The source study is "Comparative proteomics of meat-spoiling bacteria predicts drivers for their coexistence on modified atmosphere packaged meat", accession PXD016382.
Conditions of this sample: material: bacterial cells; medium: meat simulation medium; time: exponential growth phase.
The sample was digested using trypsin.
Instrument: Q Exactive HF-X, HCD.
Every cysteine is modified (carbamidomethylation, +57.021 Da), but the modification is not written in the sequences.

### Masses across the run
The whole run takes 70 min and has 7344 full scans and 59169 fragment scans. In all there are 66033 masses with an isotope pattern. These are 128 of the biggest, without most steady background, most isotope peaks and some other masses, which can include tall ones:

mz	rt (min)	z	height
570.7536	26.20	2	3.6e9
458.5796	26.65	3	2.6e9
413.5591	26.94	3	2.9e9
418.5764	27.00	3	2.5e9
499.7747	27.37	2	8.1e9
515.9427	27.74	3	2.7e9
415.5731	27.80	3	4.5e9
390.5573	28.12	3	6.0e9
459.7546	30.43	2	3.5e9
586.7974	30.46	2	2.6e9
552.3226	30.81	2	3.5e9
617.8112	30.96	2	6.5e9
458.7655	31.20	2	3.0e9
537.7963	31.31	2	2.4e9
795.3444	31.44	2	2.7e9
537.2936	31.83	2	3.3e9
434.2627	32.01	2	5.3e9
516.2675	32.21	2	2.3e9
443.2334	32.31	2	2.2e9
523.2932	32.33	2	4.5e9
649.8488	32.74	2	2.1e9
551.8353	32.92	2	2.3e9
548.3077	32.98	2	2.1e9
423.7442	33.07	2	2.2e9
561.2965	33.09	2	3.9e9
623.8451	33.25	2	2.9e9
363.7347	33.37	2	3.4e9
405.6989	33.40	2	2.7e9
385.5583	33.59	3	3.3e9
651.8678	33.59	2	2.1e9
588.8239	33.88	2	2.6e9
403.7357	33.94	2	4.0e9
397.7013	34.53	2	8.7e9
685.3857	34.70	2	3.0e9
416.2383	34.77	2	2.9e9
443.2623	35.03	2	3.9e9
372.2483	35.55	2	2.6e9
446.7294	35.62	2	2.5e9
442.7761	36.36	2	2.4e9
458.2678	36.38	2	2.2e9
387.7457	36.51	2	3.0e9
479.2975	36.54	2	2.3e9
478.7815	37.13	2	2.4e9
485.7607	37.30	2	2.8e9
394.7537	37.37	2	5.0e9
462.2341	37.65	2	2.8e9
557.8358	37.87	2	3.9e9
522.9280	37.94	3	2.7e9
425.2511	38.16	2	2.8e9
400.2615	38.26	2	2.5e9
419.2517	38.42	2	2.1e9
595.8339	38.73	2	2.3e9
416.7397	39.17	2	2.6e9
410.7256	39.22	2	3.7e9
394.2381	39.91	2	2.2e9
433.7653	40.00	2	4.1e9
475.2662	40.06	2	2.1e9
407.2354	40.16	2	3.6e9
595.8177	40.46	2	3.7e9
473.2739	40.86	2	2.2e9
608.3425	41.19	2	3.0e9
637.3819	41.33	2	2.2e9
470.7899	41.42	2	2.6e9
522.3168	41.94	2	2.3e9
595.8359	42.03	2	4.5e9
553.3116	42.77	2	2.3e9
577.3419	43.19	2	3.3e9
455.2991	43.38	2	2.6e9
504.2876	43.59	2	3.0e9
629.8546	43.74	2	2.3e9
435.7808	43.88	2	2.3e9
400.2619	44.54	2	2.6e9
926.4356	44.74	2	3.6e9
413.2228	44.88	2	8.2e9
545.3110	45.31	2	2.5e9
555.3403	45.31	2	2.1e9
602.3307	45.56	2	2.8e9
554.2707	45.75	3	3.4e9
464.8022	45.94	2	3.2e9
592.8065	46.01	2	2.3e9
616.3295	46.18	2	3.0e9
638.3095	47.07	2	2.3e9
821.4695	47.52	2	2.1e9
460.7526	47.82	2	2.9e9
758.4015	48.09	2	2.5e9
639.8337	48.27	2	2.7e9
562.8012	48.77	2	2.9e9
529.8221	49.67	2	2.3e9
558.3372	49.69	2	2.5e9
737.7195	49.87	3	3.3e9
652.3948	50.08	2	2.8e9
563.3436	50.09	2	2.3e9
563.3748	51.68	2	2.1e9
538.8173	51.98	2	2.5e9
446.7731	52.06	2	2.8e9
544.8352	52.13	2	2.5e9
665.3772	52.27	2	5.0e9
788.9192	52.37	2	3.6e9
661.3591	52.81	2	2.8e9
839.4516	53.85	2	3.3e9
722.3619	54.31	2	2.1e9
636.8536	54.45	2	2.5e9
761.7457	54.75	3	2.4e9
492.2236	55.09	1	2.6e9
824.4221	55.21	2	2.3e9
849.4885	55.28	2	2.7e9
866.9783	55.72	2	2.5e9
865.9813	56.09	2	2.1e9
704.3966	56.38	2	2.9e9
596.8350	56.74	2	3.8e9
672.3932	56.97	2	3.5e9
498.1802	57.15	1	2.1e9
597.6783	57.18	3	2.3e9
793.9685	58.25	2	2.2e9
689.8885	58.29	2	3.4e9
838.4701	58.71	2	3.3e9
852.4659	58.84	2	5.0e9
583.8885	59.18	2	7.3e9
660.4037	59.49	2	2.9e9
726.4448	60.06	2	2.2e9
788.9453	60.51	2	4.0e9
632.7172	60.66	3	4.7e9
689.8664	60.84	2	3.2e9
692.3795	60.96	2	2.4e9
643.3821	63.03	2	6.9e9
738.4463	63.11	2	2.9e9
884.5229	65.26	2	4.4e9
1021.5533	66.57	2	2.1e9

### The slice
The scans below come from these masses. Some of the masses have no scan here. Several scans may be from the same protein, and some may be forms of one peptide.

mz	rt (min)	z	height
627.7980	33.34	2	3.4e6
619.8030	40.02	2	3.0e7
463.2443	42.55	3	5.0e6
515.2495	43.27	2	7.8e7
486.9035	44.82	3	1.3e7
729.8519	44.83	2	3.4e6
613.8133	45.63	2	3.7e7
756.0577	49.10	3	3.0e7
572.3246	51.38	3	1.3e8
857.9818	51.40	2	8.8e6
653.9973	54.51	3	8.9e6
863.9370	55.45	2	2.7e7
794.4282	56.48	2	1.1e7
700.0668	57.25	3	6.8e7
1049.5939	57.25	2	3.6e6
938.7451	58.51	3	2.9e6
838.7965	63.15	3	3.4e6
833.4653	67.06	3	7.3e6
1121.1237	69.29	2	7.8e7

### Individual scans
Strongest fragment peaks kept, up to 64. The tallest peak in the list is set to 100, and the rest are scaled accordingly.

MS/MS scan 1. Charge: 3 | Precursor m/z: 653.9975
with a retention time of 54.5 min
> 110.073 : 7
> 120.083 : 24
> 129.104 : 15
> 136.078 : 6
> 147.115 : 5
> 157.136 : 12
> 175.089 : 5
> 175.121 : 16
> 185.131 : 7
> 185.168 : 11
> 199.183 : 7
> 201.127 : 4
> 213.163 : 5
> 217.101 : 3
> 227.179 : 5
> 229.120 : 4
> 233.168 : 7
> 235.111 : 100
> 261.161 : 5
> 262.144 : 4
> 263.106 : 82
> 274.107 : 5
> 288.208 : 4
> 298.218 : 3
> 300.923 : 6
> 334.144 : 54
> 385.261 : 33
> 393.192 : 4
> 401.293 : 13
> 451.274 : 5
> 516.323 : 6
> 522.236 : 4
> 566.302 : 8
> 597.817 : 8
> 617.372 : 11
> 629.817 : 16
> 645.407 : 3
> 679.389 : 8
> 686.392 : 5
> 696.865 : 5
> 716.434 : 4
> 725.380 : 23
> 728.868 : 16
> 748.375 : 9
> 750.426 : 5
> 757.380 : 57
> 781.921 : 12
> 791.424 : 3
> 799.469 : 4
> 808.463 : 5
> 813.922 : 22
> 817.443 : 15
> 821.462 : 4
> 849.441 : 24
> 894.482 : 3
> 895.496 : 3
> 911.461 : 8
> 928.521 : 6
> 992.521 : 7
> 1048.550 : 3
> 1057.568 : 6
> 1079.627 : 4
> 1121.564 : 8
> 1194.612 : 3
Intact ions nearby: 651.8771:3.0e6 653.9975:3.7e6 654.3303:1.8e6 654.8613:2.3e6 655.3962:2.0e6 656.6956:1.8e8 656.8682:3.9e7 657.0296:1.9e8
Proposed peptides: {"DFALGPTHEEM(ox)VTDLLR": "99%"}
Assignments: 110.073 (imm. H), 120.083 (imm. F), 157.136 (internal-AL-CO), 175.121 (y1), 185.131 (internal-AL), 199.183 (internal-LL-CO), 201.127 (internal-VT), 227.179 (internal-LL), 229.120 (internal-DL), 235.111 (a2), 263.106 (b2), 288.208 (y2), 334.144 (b3), 393.192 (internal-GPTH), 401.293 (y3), 516.323 (y4), 597.817 (y10-CH4SO²⁺), 617.372 (y5), 629.817 (y10²⁺), 696.865 (y12-CH4SO²⁺), 716.434 (y6), 725.380 (y13-CH4SO²⁺), 728.868 (y12²⁺), 748.375 (y13-H2O²⁺), 757.380 (y13²⁺), 781.921 (y14-CH4SO²⁺), 813.922 (y14²⁺), 817.443 (y15-CH4SO²⁺), 849.441 (y15²⁺), 928.521 (y8-CH4SO), 992.521 (y8), 1057.568 (y9-CH4SO), 1121.564 (y9)

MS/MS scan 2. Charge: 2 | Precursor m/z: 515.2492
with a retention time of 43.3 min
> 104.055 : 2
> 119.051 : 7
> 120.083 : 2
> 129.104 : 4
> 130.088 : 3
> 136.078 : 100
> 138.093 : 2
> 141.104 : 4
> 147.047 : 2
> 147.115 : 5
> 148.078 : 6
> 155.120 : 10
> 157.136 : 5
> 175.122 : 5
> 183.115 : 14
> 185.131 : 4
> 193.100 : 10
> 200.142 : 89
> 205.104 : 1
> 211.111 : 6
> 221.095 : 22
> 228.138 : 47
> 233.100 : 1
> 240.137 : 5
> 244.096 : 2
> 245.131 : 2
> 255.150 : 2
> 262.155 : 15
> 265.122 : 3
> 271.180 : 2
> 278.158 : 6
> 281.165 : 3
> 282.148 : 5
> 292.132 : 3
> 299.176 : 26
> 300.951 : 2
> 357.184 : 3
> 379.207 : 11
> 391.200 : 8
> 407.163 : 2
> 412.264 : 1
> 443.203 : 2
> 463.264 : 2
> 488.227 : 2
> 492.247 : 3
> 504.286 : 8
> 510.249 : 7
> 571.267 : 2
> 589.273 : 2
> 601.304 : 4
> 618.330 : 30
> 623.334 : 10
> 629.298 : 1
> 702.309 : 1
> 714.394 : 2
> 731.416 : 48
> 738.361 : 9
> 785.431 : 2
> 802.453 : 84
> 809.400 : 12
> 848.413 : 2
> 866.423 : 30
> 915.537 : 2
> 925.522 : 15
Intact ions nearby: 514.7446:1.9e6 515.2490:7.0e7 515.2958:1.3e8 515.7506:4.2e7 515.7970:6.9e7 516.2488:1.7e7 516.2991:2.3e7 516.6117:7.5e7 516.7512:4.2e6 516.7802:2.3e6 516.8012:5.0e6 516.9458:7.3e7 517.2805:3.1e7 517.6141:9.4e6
Proposed peptides: {"YGADLMTMK": "99%"}
Assignments: 104.055 (imm. M), 129.104 (y1-H2O), 130.088 (y1-NH3), 136.078 (imm. Y), 147.115 (y1), 193.100 (a2), 221.095 (b2), 244.096 (internal-GAD), 278.158 (y2), 292.132 (b3), 357.184 (internal-GADL), 379.207 (y3), 407.163 (b4), 510.249 (y4), 623.334 (y5), 738.361 (y6), 809.400 (y7), 848.413 (y8-H2O), 866.423 (y8)
Further peaks fit a co-eluting peptide: NLALNIESR [z=2] - 175.122 (y1), 228.138 (b2), 262.155 (y2), 299.176 (b3), 391.200 (y3), 412.264 (b4), 504.286 (y4), 618.330 (y5), 731.416 (y6), 802.453 (y7), 915.537 (y8)

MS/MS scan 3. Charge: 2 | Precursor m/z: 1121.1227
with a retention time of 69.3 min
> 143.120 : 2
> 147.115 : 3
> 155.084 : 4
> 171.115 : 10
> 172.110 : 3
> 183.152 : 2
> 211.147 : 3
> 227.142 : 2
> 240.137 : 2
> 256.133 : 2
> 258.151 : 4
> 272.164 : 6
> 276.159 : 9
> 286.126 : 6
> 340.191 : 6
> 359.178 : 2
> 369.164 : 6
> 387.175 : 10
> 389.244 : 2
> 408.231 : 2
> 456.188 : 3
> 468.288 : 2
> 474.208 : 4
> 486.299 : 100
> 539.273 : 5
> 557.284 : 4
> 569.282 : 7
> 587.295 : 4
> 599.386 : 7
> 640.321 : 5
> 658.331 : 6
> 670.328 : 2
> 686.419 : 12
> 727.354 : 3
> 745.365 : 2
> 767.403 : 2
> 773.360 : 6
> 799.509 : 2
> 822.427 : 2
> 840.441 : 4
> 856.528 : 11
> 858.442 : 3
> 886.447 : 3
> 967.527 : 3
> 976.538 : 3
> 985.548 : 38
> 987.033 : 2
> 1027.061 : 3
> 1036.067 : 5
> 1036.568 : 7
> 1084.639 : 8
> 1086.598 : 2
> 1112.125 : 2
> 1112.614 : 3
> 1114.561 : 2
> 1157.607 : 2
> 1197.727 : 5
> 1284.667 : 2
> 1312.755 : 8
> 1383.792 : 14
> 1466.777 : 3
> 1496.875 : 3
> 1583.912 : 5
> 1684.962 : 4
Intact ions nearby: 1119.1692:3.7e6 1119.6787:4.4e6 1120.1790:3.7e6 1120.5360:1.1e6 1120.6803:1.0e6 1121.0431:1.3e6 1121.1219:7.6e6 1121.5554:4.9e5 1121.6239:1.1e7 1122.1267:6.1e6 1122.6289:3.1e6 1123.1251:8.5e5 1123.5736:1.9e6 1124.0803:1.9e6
Proposed peptides: {"VATPGMTSIADLVEGLSIPIEK": "99%"}
Assignments: 143.120 (a2), 147.115 (y1), 155.084 (internal-PG), 171.115 (b2), 183.152 (internal-IP-CO), 211.147 (internal-IP), 256.133 (internal-TPG), 258.151 (y2-H2O), 272.164 (b3), 276.159 (y2), 286.126 (internal-PGM), 340.191 (internal-PIE), 387.175 (internal-TPGM), 389.244 (y3), 408.231 (b5-H2O), 468.288 (y4-H2O), 474.208 (internal-PGMTS), 486.299 (y4), 539.273 (b6-H2O), 557.284 (b6), 587.295 (internal-PGMTSI), 599.386 (y5), 640.321 (b7-H2O), 658.331 (b7), 686.419 (y6), 727.354 (b8-H2O), 745.365 (b8), 799.509 (y7), 840.441 (b9-H2O), 856.528 (y8), 976.538 (y19-H2O²⁺), 985.548 (y19²⁺), 1027.061 (y20-H2O²⁺), 1036.067 (y20²⁺), 1036.568 (y20²⁺ 13C), 1084.639 (y10), 1112.125 (parent-H2O²⁺), 1112.614 (parent-NH3²⁺), 1157.607 (b12), 1197.727 (y11), 1312.755 (y12), 1383.792 (y13), 1496.875 (y14), 1583.912 (y15), 1684.962 (y16)

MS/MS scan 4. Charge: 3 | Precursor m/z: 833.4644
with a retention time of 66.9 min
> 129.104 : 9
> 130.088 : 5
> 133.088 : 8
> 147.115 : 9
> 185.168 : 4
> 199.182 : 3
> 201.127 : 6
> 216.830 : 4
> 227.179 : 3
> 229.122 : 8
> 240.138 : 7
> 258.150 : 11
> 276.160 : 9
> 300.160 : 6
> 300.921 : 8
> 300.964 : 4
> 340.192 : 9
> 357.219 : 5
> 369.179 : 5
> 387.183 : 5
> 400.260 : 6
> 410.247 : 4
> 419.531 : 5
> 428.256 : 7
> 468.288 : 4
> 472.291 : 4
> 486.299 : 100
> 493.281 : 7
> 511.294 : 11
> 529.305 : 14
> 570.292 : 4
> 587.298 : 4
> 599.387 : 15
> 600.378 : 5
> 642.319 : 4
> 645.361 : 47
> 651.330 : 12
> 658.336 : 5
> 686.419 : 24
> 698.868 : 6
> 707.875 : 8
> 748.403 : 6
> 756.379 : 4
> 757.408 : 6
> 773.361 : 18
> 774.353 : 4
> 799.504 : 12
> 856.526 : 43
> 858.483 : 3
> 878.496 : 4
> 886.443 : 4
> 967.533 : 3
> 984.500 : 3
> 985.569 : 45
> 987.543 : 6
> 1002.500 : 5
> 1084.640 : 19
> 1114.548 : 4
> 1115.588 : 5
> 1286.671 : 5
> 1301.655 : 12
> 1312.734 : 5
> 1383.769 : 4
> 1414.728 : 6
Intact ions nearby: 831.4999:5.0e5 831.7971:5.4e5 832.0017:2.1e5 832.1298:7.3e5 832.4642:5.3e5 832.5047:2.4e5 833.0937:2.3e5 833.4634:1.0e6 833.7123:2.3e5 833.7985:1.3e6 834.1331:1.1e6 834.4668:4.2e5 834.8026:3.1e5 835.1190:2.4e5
Relative to scan 3, the neutral mass is about 257.14 Da heavier. Recurring here: scan 3's y4, y5, y6, y7, y8, y10, y12 and y13. Moved by the same mass: that scan's b2 to 428.256 (b4 here), b3 to 529.305 (b5 here), b8 to 1002.500 (b10 here), b12 to 1414.728 (b14 here).
Proposed peptides: {"EKVATPGMTSIADLVEGLSIPIEK": "99%"}
Assignments: 129.104 (y1-H2O), 130.088 (y1-NH3), 147.115 (y1), 201.127 (internal-SI), 229.122 (internal-DL), 240.138 (b2-H2O), 258.150 (b2), 276.160 (y2), 300.160 (internal-IAD), 340.192 (b3-NH3), 357.219 (b3), 400.260 (y7²⁺), 410.247 (b4-H2O), 428.256 (b4), 468.288 (y4-H2O), 486.299 (y4), 493.281 (y9²⁺), 511.294 (b5-H2O), 529.305 (b5), 587.298 (internal-PGMTSI), 599.387 (y5), 642.319 (b13-H2O²⁺), 651.330 (b13²⁺), 686.419 (y6), 698.868 (b14-H2O²⁺), 707.875 (b14²⁺), 748.403 (b15-H2O²⁺), 757.408 (b15²⁺), 799.504 (y7), 856.526 (y8), 984.500 (b10-H2O), 985.569 (y9), 1002.500 (b10), 1084.640 (y10), 1115.588 (b11), 1301.655 (b13), 1312.734 (y12), 1383.769 (y13), 1414.728 (b14)

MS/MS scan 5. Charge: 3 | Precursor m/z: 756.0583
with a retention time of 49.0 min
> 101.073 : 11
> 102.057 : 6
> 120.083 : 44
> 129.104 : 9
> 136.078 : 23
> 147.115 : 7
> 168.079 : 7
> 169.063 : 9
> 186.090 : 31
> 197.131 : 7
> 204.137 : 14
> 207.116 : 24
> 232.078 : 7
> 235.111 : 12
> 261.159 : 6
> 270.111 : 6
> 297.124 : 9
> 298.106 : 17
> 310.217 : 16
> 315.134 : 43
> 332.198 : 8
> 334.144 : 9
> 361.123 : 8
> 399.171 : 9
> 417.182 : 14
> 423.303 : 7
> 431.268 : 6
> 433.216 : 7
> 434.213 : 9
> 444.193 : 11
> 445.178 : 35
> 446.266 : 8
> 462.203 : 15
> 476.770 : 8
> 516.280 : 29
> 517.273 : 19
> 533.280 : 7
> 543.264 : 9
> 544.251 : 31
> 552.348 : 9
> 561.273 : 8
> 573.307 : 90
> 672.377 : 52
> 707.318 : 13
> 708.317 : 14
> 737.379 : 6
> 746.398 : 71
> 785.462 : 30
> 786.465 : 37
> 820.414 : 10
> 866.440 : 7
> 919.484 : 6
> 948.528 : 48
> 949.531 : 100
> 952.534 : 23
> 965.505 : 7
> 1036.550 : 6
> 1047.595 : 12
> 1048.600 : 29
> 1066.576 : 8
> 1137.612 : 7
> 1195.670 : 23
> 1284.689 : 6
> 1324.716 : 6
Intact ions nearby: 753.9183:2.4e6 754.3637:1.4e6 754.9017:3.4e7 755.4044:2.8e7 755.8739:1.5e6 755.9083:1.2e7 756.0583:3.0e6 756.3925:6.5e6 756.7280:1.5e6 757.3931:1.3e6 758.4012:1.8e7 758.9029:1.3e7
Proposed peptides: {"AYGQVATQYFANPSSLHGLGGK": "90%"}
Assignments: 101.073 (imm. Q), 120.083 (imm. F), 129.104 (y1-H2O), 136.078 (imm. Y), 147.115 (y1), 204.137 (y2), 207.116 (a2), 235.111 (b2), 261.159 (y3), 431.268 (y5), 476.770 (y10²⁺), 952.534 (y10), 1066.576 (y11), 1137.612 (y12), 1284.689 (y13)
Further peaks fit a co-eluting peptide: QGEFVYIVGPSGAGK [z=2] - 186.090 (b2), 315.134 (b3), 332.198 (y4), 462.203 (b4), 561.273 (b5), 573.307 (y7), 672.377 (y8), 785.462 (y9), 948.528 (y10), 1047.595 (y11)

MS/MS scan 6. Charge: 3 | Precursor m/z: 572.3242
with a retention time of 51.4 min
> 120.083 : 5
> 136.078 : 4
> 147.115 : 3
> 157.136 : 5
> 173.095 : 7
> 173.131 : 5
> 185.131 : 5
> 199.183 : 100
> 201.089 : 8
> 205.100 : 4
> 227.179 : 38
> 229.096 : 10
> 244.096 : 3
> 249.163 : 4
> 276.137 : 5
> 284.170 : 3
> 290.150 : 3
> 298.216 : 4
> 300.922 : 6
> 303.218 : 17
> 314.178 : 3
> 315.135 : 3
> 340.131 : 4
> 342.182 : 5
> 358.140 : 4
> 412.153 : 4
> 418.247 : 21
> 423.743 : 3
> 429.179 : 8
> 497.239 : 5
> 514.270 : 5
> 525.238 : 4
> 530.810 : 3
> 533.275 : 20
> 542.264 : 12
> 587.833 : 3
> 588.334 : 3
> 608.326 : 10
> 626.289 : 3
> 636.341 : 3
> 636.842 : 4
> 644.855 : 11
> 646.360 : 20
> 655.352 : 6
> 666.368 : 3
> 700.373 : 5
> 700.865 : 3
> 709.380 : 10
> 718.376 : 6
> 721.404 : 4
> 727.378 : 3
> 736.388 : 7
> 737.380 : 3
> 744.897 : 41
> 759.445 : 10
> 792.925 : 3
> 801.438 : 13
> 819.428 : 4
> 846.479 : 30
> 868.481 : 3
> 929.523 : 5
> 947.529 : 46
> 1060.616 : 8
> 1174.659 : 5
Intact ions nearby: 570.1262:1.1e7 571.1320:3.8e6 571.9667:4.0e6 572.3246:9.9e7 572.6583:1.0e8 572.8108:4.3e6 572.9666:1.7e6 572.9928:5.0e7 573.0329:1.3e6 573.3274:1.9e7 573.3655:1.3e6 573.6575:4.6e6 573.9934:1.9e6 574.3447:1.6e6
Proposed peptides: {"LLAENNLTSLIDDRK": "99%"}
Assignments: 147.115 (y1), 157.136 (internal-LA-CO), 173.095 (internal-AE-CO), 185.131 (internal-LA), 199.183 (a2), 201.089 (internal-AE), 227.179 (b2), 229.096 (internal-NN), 244.096 (internal-EN), 298.216 (b3), 303.218 (y2), 314.178 (internal-LAE), 315.135 (internal-AEN), 340.131 (internal-ENN-H2O), 342.182 (internal-NNL), 358.140 (internal-ENN), 418.247 (y3), 423.743 (y7²⁺), 429.179 (internal-AENN), 530.810 (y9²⁺), 533.275 (y4), 587.833 (y10²⁺), 588.334 (y10²⁺ 13C), 636.341 (y11-NH3²⁺), 636.842 (y11-NH3²⁺ 13C), 644.855 (y11²⁺), 646.360 (y5), 655.352 (b6), 700.373 (y12-H2O²⁺), 700.865 (y12-NH3²⁺), 709.380 (y12²⁺), 736.388 (y13-NH3²⁺), 744.897 (y13²⁺), 759.445 (y6), 792.925 (y14-NH3²⁺), 801.438 (y14²⁺), 846.479 (y7), 929.523 (y8-H2O), 947.529 (y8), 1060.616 (y9), 1174.659 (y10)

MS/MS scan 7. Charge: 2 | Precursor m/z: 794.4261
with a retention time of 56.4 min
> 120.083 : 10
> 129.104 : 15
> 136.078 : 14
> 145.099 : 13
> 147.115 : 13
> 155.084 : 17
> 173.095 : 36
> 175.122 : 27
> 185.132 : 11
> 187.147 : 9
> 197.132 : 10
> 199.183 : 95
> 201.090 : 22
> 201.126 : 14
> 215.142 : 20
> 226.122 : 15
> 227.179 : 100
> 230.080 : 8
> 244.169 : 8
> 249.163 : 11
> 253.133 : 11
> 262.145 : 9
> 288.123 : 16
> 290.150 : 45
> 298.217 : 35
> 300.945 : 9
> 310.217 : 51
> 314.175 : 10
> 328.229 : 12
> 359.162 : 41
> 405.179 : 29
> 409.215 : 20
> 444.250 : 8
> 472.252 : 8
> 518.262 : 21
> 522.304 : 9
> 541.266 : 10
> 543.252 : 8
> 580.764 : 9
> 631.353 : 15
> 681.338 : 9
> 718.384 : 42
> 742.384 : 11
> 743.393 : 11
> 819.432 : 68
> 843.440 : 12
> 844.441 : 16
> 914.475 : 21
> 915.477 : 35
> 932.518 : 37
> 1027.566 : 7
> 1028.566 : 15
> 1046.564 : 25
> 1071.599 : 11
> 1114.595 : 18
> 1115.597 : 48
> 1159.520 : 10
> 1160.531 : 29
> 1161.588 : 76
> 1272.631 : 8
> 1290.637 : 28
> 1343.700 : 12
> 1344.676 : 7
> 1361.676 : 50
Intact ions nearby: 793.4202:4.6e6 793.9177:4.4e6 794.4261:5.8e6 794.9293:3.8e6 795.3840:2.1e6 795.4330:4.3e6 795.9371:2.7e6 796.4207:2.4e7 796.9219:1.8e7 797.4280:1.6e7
Compared with scan 6, this peptide measures about 127.11 Da lighter. Recurring here: scan 6's b2 and b3. Moved by the same mass, divided by the ion's charge: scan 6's y13²⁺ to 681.338 (y12²⁺ here).
Proposed peptides: {"LLAEN(deam)NLTSLIDDR": "98%"}
Assignments: 173.095 (internal-AE-CO), 175.122 (y1), 185.132 (internal-LA), 187.147 (internal-LT-CO), 197.132 (internal-LT-H2O), 199.183 (a2), 201.090 (internal-AE), 201.126 (internal-SL), 215.142 (internal-LT), 227.179 (b2), 230.080 (internal-N(deam)N), 290.150 (y2), 298.217 (b3), 314.175 (internal-LAE), 405.179 (y3), 518.262 (y4), 631.353 (y5), 681.338 (y12²⁺), 718.384 (y6), 819.432 (y7), 932.518 (y8), 1046.564 (y9), 1161.588 (y10), 1272.631 (y11-H2O), 1290.637 (y11), 1361.676 (y12)

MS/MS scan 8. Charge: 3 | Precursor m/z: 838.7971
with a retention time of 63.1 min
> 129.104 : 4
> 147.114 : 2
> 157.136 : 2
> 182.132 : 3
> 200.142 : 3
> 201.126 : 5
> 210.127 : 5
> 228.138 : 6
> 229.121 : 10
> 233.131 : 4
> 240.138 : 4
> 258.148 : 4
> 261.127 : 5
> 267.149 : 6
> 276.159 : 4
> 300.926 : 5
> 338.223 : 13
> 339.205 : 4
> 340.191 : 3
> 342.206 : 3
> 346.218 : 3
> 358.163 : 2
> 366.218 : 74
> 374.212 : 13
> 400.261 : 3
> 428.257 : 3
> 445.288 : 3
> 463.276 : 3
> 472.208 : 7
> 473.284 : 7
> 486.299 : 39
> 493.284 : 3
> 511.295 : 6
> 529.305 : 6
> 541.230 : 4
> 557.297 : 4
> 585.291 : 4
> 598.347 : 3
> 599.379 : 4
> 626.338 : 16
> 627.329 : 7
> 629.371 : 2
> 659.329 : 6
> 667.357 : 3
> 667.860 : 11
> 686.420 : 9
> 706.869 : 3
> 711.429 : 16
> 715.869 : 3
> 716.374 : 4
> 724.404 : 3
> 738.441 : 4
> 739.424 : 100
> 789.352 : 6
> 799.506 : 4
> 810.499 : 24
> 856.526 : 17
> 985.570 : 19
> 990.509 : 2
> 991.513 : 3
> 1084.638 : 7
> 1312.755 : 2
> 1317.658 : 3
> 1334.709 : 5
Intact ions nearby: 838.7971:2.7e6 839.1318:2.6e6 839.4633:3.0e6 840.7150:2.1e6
Relative to scan 4, the neutral mass is about 16.00 Da heavier. The peaks in common include that scan's y6, y7, y7²⁺, y8, y9, y9²⁺, y10 and y12. Shifted by that mass, divided by the ion's charge: scan 4's b13 to 1317.658, b13²⁺ to 659.329, b14²⁺ to 715.869.
Proposed peptides: {"EKVATPGM(ox)TSIADLVEGLSIPIEK": "99%"}
Assignments: 129.104 (y1-H2O), 147.114 (y1), 240.138 (b2-H2O), 258.148 (b2), 276.159 (y2), 339.205 (b3-H2O), 340.191 (b3-NH3), 342.206 (internal-LVE), 400.261 (y7²⁺), 428.257 (b4), 486.299 (y4), 493.284 (y9²⁺), 511.295 (b5-H2O), 529.305 (b5), 557.297 (b11-H2O²⁺), 599.379 (y5), 659.329 (b13²⁺), 686.420 (y6), 706.869 (b14-H2O²⁺), 715.869 (b14²⁺), 716.374 (b14²⁺ 13C), 799.506 (y7), 856.526 (y8), 985.570 (y9), 1084.638 (y10), 1312.755 (y12), 1317.658 (b13)

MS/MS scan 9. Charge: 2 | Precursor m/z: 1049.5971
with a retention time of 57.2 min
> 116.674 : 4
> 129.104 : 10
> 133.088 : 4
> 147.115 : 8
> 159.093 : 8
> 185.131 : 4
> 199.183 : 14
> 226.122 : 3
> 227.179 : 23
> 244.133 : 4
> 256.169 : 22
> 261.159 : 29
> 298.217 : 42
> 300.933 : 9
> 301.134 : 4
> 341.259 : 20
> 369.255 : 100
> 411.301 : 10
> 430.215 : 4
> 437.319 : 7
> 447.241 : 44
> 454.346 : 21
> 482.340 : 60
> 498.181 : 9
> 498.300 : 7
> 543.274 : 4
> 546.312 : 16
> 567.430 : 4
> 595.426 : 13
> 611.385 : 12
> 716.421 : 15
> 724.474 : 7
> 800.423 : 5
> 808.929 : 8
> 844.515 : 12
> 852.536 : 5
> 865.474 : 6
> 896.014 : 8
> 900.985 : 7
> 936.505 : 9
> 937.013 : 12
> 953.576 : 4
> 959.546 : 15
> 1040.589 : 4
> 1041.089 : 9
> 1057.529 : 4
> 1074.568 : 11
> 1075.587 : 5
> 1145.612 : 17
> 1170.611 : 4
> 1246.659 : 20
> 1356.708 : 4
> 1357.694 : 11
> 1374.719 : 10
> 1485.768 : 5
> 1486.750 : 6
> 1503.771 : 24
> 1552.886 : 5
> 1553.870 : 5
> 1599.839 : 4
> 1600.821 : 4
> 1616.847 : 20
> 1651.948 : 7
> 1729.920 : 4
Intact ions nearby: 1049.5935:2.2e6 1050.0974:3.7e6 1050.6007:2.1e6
Proposed peptides: {"LLAAIIEQTADDKGLVWNK": "99%"}
Assignments: 129.104 (y1-H2O), 147.115 (y1), 159.093 (imm. W), 185.131 (internal-LA), 199.183 (a2), 227.179 (b2), 244.133 (y2-NH3), 256.169 (internal-LAA), 261.159 (y2), 298.217 (b3), 301.134 (internal-WN), 341.259 (a4), 369.255 (b4), 430.215 (y3-NH3), 447.241 (y3), 454.346 (a5), 482.340 (b5), 546.312 (y4), 567.430 (a6), 595.426 (b6), 716.421 (y6), 724.474 (b7), 800.423 (y14-NH3²⁺), 808.929 (y14²⁺), 844.515 (y7), 852.536 (b8), 865.474 (y15²⁺), 900.985 (y16²⁺), 936.505 (y17²⁺), 937.013 (y17²⁺ 13C), 953.576 (b9), 959.546 (y8), 1040.589 (parent-H2O²⁺), 1041.089 (parent-NH3²⁺), 1074.568 (y9), 1145.612 (y10), 1246.659 (y11), 1356.708 (y12-H2O), 1357.694 (y12-NH3), 1374.719 (y12), 1485.768 (y13-H2O), 1486.750 (y13-NH3), 1503.771 (y13), 1552.886 (b15), 1599.839 (y14-NH3), 1616.847 (y14), 1651.948 (b16), 1729.920 (y15)

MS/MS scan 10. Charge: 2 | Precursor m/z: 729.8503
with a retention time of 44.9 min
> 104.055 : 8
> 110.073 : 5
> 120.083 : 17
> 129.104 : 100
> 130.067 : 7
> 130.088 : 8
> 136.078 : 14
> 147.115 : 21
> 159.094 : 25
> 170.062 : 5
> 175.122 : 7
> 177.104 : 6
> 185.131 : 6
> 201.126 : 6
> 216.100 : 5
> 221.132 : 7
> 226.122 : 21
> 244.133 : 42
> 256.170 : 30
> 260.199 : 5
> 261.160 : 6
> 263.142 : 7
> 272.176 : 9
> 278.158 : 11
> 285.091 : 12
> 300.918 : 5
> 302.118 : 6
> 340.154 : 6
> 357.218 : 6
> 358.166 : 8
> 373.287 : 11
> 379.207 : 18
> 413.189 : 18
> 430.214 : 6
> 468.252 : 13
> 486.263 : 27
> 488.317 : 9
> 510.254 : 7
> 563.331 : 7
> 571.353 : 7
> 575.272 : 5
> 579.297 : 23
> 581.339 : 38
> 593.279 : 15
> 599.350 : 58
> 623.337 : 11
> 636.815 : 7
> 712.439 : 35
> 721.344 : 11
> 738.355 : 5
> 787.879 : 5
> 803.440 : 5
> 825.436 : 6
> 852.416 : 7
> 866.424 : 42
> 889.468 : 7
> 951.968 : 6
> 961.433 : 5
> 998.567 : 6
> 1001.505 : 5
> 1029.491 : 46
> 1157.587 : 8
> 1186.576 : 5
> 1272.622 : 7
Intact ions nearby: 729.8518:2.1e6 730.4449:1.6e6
Compared with scan 2, the neutral mass is about 429.20 Da heavier. Shared peaks include that scan's y1, y2, y3, y4, y5 and y8. Shifted by that mass: that scan's b3 to 721.344 (b6 here).
Proposed peptides: {"WDKYGADLMTMK": "99%"}
Assignments: 104.055 (imm. M), 129.104 (y1-H2O), 130.088 (y1-NH3), 136.078 (imm. Y), 147.115 (y1), 159.094 (imm. W), 278.158 (y2), 302.118 (b2), 379.207 (y3), 413.189 (b3-NH3), 430.214 (b3), 510.254 (y4), 575.272 (b4-H2O), 579.297 (y10²⁺), 593.279 (b4), 623.337 (y5), 636.815 (y11²⁺), 721.344 (b6), 866.424 (y8), 1029.491 (y9), 1157.587 (y10), 1272.622 (y11)

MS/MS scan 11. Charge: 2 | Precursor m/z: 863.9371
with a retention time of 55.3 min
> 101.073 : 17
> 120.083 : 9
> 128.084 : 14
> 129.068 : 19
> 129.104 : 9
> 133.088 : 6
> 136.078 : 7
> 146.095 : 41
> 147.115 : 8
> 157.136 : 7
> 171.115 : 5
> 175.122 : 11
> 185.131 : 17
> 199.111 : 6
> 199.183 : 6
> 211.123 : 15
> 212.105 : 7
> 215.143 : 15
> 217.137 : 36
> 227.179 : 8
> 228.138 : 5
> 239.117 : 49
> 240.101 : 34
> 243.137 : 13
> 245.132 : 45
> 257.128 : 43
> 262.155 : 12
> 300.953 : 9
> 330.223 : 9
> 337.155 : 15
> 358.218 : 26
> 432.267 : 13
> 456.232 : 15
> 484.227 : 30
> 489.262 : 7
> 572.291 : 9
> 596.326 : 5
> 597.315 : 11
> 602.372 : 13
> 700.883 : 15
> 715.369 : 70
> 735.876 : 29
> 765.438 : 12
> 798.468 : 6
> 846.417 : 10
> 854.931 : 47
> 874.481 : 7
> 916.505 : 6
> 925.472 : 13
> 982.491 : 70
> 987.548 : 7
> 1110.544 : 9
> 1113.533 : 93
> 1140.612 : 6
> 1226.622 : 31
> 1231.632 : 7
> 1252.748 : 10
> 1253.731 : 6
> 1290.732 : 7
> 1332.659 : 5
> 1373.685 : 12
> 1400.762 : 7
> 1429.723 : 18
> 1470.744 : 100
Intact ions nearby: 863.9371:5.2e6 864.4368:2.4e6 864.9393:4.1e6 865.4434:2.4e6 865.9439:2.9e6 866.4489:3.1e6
Proposed peptides: {"QQPFIMGCYGLGISR": "99%"}
Assignments: 101.073 (a1), 120.083 (imm. F), 136.078 (imm. Y), 171.115 (internal-GL), 175.122 (y1), 217.137 (internal-PF-CO), 228.138 (internal-GLG), 239.117 (b2-H2O), 240.101 (b2-NH3), 245.132 (internal-PF), 257.128 (b2), 262.155 (y2), 337.155 (b3-NH3), 358.218 (internal-PFI), 432.267 (y4), 484.227 (b4-NH3), 489.262 (internal-PFIM), 596.326 (b5-H2O), 597.315 (b5-NH3), 602.372 (y6), 735.876 (y13²⁺), 765.438 (y7), 854.931 (parent-H2O²⁺), 925.472 (y8), 982.491 (y9), 1113.533 (y10), 1226.622 (y11), 1373.685 (y12), 1470.744 (y13)

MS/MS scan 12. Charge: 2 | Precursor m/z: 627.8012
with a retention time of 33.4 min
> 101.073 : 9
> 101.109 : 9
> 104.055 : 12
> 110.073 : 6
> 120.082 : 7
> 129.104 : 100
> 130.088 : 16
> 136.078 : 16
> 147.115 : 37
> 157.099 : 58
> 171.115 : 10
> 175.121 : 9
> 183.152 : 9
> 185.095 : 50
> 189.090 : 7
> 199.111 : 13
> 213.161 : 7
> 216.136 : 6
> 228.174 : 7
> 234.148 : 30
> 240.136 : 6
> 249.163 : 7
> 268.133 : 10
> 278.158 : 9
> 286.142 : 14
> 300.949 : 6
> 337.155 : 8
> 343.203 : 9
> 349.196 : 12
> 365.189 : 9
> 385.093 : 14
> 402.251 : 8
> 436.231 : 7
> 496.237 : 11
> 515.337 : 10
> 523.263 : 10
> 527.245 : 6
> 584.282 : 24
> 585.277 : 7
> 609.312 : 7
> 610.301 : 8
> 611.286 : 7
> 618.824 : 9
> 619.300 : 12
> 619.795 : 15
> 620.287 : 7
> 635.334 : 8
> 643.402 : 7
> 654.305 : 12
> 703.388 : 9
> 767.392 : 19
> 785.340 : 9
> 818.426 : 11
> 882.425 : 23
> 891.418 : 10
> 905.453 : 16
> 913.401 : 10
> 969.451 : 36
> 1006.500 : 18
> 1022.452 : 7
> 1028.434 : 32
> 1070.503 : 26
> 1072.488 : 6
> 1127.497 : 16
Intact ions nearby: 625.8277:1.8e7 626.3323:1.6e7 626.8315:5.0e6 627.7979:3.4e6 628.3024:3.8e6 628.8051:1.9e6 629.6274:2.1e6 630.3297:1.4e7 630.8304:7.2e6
Proposed peptides: {"SPTSDGTLM(ox)AMK": "98%"}
Assignments: 101.109 (imm. K), 104.055 (imm. M), 129.104 (y1-H2O), 130.088 (y1-NH3), 147.115 (y1), 157.099 (a2), 185.095 (b2), 268.133 (b3-H2O), 278.158 (y2), 286.142 (b3), 349.196 (y3), 496.237 (y4), 527.245 (y10-NH3²⁺), 584.282 (y11²⁺), 609.312 (y5), 703.388 (y7-CH4SO), 767.392 (y7), 882.425 (y8), 905.453 (y9-CH4SO), 969.451 (y9), 1006.500 (y10-CH4SO), 1070.503 (y10)

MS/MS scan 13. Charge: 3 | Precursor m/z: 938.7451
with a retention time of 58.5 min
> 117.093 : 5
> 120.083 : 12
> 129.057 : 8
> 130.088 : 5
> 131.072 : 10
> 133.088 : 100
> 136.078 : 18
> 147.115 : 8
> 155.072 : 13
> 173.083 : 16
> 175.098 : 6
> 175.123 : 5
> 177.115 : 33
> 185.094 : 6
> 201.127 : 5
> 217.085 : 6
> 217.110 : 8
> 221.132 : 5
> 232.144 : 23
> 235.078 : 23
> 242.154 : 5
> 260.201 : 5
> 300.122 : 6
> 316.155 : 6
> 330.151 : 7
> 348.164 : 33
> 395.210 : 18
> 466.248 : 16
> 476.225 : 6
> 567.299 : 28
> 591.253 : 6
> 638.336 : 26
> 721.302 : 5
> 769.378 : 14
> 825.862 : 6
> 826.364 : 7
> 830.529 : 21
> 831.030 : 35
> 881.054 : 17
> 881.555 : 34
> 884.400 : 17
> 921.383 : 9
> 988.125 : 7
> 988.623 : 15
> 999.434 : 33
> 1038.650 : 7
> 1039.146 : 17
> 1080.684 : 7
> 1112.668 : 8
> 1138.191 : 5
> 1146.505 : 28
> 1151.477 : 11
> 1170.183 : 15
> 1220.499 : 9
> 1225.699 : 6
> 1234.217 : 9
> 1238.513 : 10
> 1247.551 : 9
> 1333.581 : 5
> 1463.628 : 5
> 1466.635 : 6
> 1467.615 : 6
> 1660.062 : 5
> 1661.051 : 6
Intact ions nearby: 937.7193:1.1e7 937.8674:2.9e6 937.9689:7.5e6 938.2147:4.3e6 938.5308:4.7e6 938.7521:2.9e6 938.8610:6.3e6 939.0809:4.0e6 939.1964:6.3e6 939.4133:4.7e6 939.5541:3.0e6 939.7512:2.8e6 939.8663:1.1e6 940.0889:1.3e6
Proposed peptides: {"DAYSFHAETESLDTTFDDMATAYGR": "99%"}
Assignments: 120.083 (imm. F), 136.078 (imm. Y), 175.123 (y1), 232.144 (y2), 316.155 (internal-SLD), 395.210 (y3), 466.248 (y4), 567.299 (y5), 638.336 (y6), 721.302 (b6), 769.378 (y7), 825.862 (b15-H2O²⁺), 826.364 (b15-H2O²⁺ 13C), 884.400 (y8), 921.383 (b8), 999.434 (y9), 1146.505 (y10), 1151.477 (b10), 1220.499 (b11-H2O), 1238.513 (b11), 1247.551 (y11), 1333.581 (b12-H2O), 1463.628 (y13), 1466.635 (b13)

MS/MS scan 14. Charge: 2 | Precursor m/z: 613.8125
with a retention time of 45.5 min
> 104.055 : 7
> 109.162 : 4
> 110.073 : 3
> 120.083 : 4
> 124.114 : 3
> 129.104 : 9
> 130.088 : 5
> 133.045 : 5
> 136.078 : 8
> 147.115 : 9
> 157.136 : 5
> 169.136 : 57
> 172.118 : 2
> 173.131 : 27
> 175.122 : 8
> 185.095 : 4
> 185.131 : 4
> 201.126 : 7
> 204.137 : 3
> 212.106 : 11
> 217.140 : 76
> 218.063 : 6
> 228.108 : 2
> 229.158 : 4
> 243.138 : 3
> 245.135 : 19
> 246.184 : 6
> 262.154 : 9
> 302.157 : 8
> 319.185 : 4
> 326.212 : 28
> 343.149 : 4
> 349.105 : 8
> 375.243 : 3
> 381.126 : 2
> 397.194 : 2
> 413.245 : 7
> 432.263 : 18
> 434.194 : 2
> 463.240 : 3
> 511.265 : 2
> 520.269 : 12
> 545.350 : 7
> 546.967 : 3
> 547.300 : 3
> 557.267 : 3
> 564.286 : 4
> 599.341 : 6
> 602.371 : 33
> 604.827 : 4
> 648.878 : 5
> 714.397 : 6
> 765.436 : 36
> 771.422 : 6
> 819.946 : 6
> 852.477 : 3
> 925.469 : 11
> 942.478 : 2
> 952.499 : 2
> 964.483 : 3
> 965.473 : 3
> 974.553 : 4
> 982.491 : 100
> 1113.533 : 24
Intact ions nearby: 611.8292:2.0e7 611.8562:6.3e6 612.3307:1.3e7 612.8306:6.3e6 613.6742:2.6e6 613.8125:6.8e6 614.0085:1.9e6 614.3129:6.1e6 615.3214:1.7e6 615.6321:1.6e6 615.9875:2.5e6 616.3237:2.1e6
Relative to scan 11, this peptide measures about 500.25 Da lighter. Recurring here: scan 11's y1, y2, y4, y6, y7, y8, y9 and y10.
Proposed peptides: {"IMGCYGLGISR": "99%"}
Assignments: 104.055 (imm. M), 133.045 (imm. C(cam)), 136.078 (imm. Y), 173.131 (internal-IS-CO), 175.122 (y1), 201.126 (internal-IS), 217.140 (a2), 218.063 (internal-GC), 245.135 (b2), 262.154 (y2), 302.157 (b3), 349.105 (internal-MGC), 375.243 (y3), 381.126 (internal-GCY), 432.263 (y4), 463.240 (y8²⁺), 545.350 (y5), 557.267 (y10²⁺), 602.371 (y6), 765.436 (y7), 925.469 (y8), 964.483 (y9-H2O), 965.473 (b9), 982.491 (y9), 1113.533 (y10)

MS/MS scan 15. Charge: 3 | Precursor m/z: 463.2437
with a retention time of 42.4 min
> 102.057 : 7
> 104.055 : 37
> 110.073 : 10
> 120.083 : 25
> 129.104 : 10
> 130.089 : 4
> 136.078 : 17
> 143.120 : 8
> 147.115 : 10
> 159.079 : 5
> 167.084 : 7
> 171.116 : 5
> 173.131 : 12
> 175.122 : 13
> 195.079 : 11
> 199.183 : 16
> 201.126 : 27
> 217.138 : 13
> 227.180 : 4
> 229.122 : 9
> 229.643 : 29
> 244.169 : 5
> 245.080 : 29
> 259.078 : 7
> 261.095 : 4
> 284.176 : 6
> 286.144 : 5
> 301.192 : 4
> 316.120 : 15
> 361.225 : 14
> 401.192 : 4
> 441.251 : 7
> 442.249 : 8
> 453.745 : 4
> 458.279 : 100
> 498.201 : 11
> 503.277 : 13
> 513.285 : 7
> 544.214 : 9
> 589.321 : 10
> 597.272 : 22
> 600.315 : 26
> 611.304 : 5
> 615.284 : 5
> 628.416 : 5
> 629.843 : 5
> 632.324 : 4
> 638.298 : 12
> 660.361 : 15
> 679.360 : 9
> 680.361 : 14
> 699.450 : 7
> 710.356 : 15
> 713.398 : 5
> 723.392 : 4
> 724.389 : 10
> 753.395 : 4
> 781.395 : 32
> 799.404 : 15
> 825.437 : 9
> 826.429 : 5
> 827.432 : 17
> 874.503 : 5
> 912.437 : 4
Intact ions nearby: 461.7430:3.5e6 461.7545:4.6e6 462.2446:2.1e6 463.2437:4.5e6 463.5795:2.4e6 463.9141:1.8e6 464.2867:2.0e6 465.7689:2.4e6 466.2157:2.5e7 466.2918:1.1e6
Proposed peptides: {"EM(ox)GIDLLSASAHK": "90%"}
Assignments: 102.057 (a1), 104.055 (imm. M), 110.073 (imm. H), 129.104 (y1-H2O), 130.089 (y1-NH3), 147.115 (y1), 259.078 (b2-H2O), 284.176 (y2), 442.249 (y4), 513.285 (y5), 544.214 (b5-H2O), 600.315 (y6), 629.843 (y12²⁺), 713.398 (y7)

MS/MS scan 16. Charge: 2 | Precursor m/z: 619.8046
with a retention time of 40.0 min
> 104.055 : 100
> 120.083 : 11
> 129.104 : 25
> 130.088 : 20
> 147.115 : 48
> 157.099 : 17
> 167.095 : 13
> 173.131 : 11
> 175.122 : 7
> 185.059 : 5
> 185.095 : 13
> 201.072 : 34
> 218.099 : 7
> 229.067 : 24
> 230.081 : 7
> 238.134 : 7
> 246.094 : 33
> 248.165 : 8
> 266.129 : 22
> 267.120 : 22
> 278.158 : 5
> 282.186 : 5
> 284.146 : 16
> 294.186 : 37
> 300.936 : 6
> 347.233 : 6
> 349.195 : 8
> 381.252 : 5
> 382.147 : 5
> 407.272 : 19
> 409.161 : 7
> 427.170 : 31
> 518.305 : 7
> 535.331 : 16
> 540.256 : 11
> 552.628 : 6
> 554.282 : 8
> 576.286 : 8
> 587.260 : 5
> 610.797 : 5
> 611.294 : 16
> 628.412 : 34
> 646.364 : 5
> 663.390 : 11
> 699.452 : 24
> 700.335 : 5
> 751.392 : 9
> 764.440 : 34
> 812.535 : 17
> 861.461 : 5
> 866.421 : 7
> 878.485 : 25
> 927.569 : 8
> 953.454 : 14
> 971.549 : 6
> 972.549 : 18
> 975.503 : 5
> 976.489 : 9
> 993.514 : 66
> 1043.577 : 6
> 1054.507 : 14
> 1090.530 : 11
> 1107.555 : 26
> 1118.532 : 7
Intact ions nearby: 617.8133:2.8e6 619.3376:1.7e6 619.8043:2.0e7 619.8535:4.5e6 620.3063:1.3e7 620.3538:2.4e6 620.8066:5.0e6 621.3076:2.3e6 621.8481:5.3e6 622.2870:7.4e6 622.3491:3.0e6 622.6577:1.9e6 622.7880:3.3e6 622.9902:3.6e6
Compared with scan 12, the neutral mass is about 15.99 Da lighter. The peaks in common include scan 12's b2, y1, y2 and y3. Shifted by that mass, divided by the ion's charge: scan 12's y7 to 751.392, y8 to 866.421, y9 to 953.454, y10 to 1054.507, y11²⁺ to 576.286.
Proposed peptides: {"SPTSDGTLMAMK": "90%"}
Assignments: 104.055 (imm. M), 129.104 (y1-H2O), 130.088 (y1-NH3), 147.115 (y1), 157.099 (a2), 185.095 (b2), 278.158 (y2), 349.195 (y3), 576.286 (y11²⁺), 610.797 (parent-H2O²⁺), 611.294 (parent-NH3²⁺), 751.392 (y7), 866.421 (y8), 953.454 (y9), 1054.507 (y10)

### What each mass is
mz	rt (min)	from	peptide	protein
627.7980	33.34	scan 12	SPTSDGTLM(ox)AMK	Cysteine desulfurase (A0A1D2KXT7)
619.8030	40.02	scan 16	SPTSDGTLMAMK	Cysteine desulfurase (A0A1D2KXT7)
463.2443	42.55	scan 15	EM(ox)GIDLLSASAHK	Cysteine desulfurase (A0A1D2KXT7)
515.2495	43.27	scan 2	YGADLMTMK	proS
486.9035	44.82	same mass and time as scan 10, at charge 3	WDKYGADLMTMK	proS
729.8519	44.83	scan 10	WDKYGADLMTMK	proS
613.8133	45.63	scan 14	IMGCYGLGISR	proS
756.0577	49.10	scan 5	AYGQVATQYFANPSSLHGLGGK	Cysteine desulfurase (A0A1D2KXT7)
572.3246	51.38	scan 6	LLAENNLTSLIDDRK	proS
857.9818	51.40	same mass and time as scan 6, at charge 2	LLAENNLTSLIDDRK	proS
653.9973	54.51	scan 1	DFALGPTHEEM(ox)VTDLLR	proS
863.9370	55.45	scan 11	QQPFIMGCYGLGISR	proS
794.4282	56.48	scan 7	LLAEN(deam)NLTSLIDDR	proS
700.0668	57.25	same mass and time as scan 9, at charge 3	LLAAIIEQTADDKGLVWNK	proS
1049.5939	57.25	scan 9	LLAAIIEQTADDKGLVWNK	proS
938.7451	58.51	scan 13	DAYSFHAETESLDTTFDDMATAYGR	proS
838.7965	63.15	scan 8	EKVATPGM(ox)TSIADLVEGLSIPIEK	proS
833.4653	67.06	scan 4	EKVATPGMTSIADLVEGLSIPIEK	proS
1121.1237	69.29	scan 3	VATPGMTSIADLVEGLSIPIEK	proS

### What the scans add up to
- Scans 1, 2, 3, 4, 6, 7, 8, 9, 10, 11, 13 and 14: 11 peptides of Proline--tRNA ligase (proS, A0A1D2LKE3). These scans cover residues 86-97, 103-119, 159-183, 253-276, 433-466 and 495-509 of its 566 residues.
- Scans 5, 12, 15 and 16: 3 peptides of Cysteine desulfurase (CNY62_09260, A0A1D2KXT7). These scans cover residues 19-40, 189-201 and 326-337 of its 379 residues.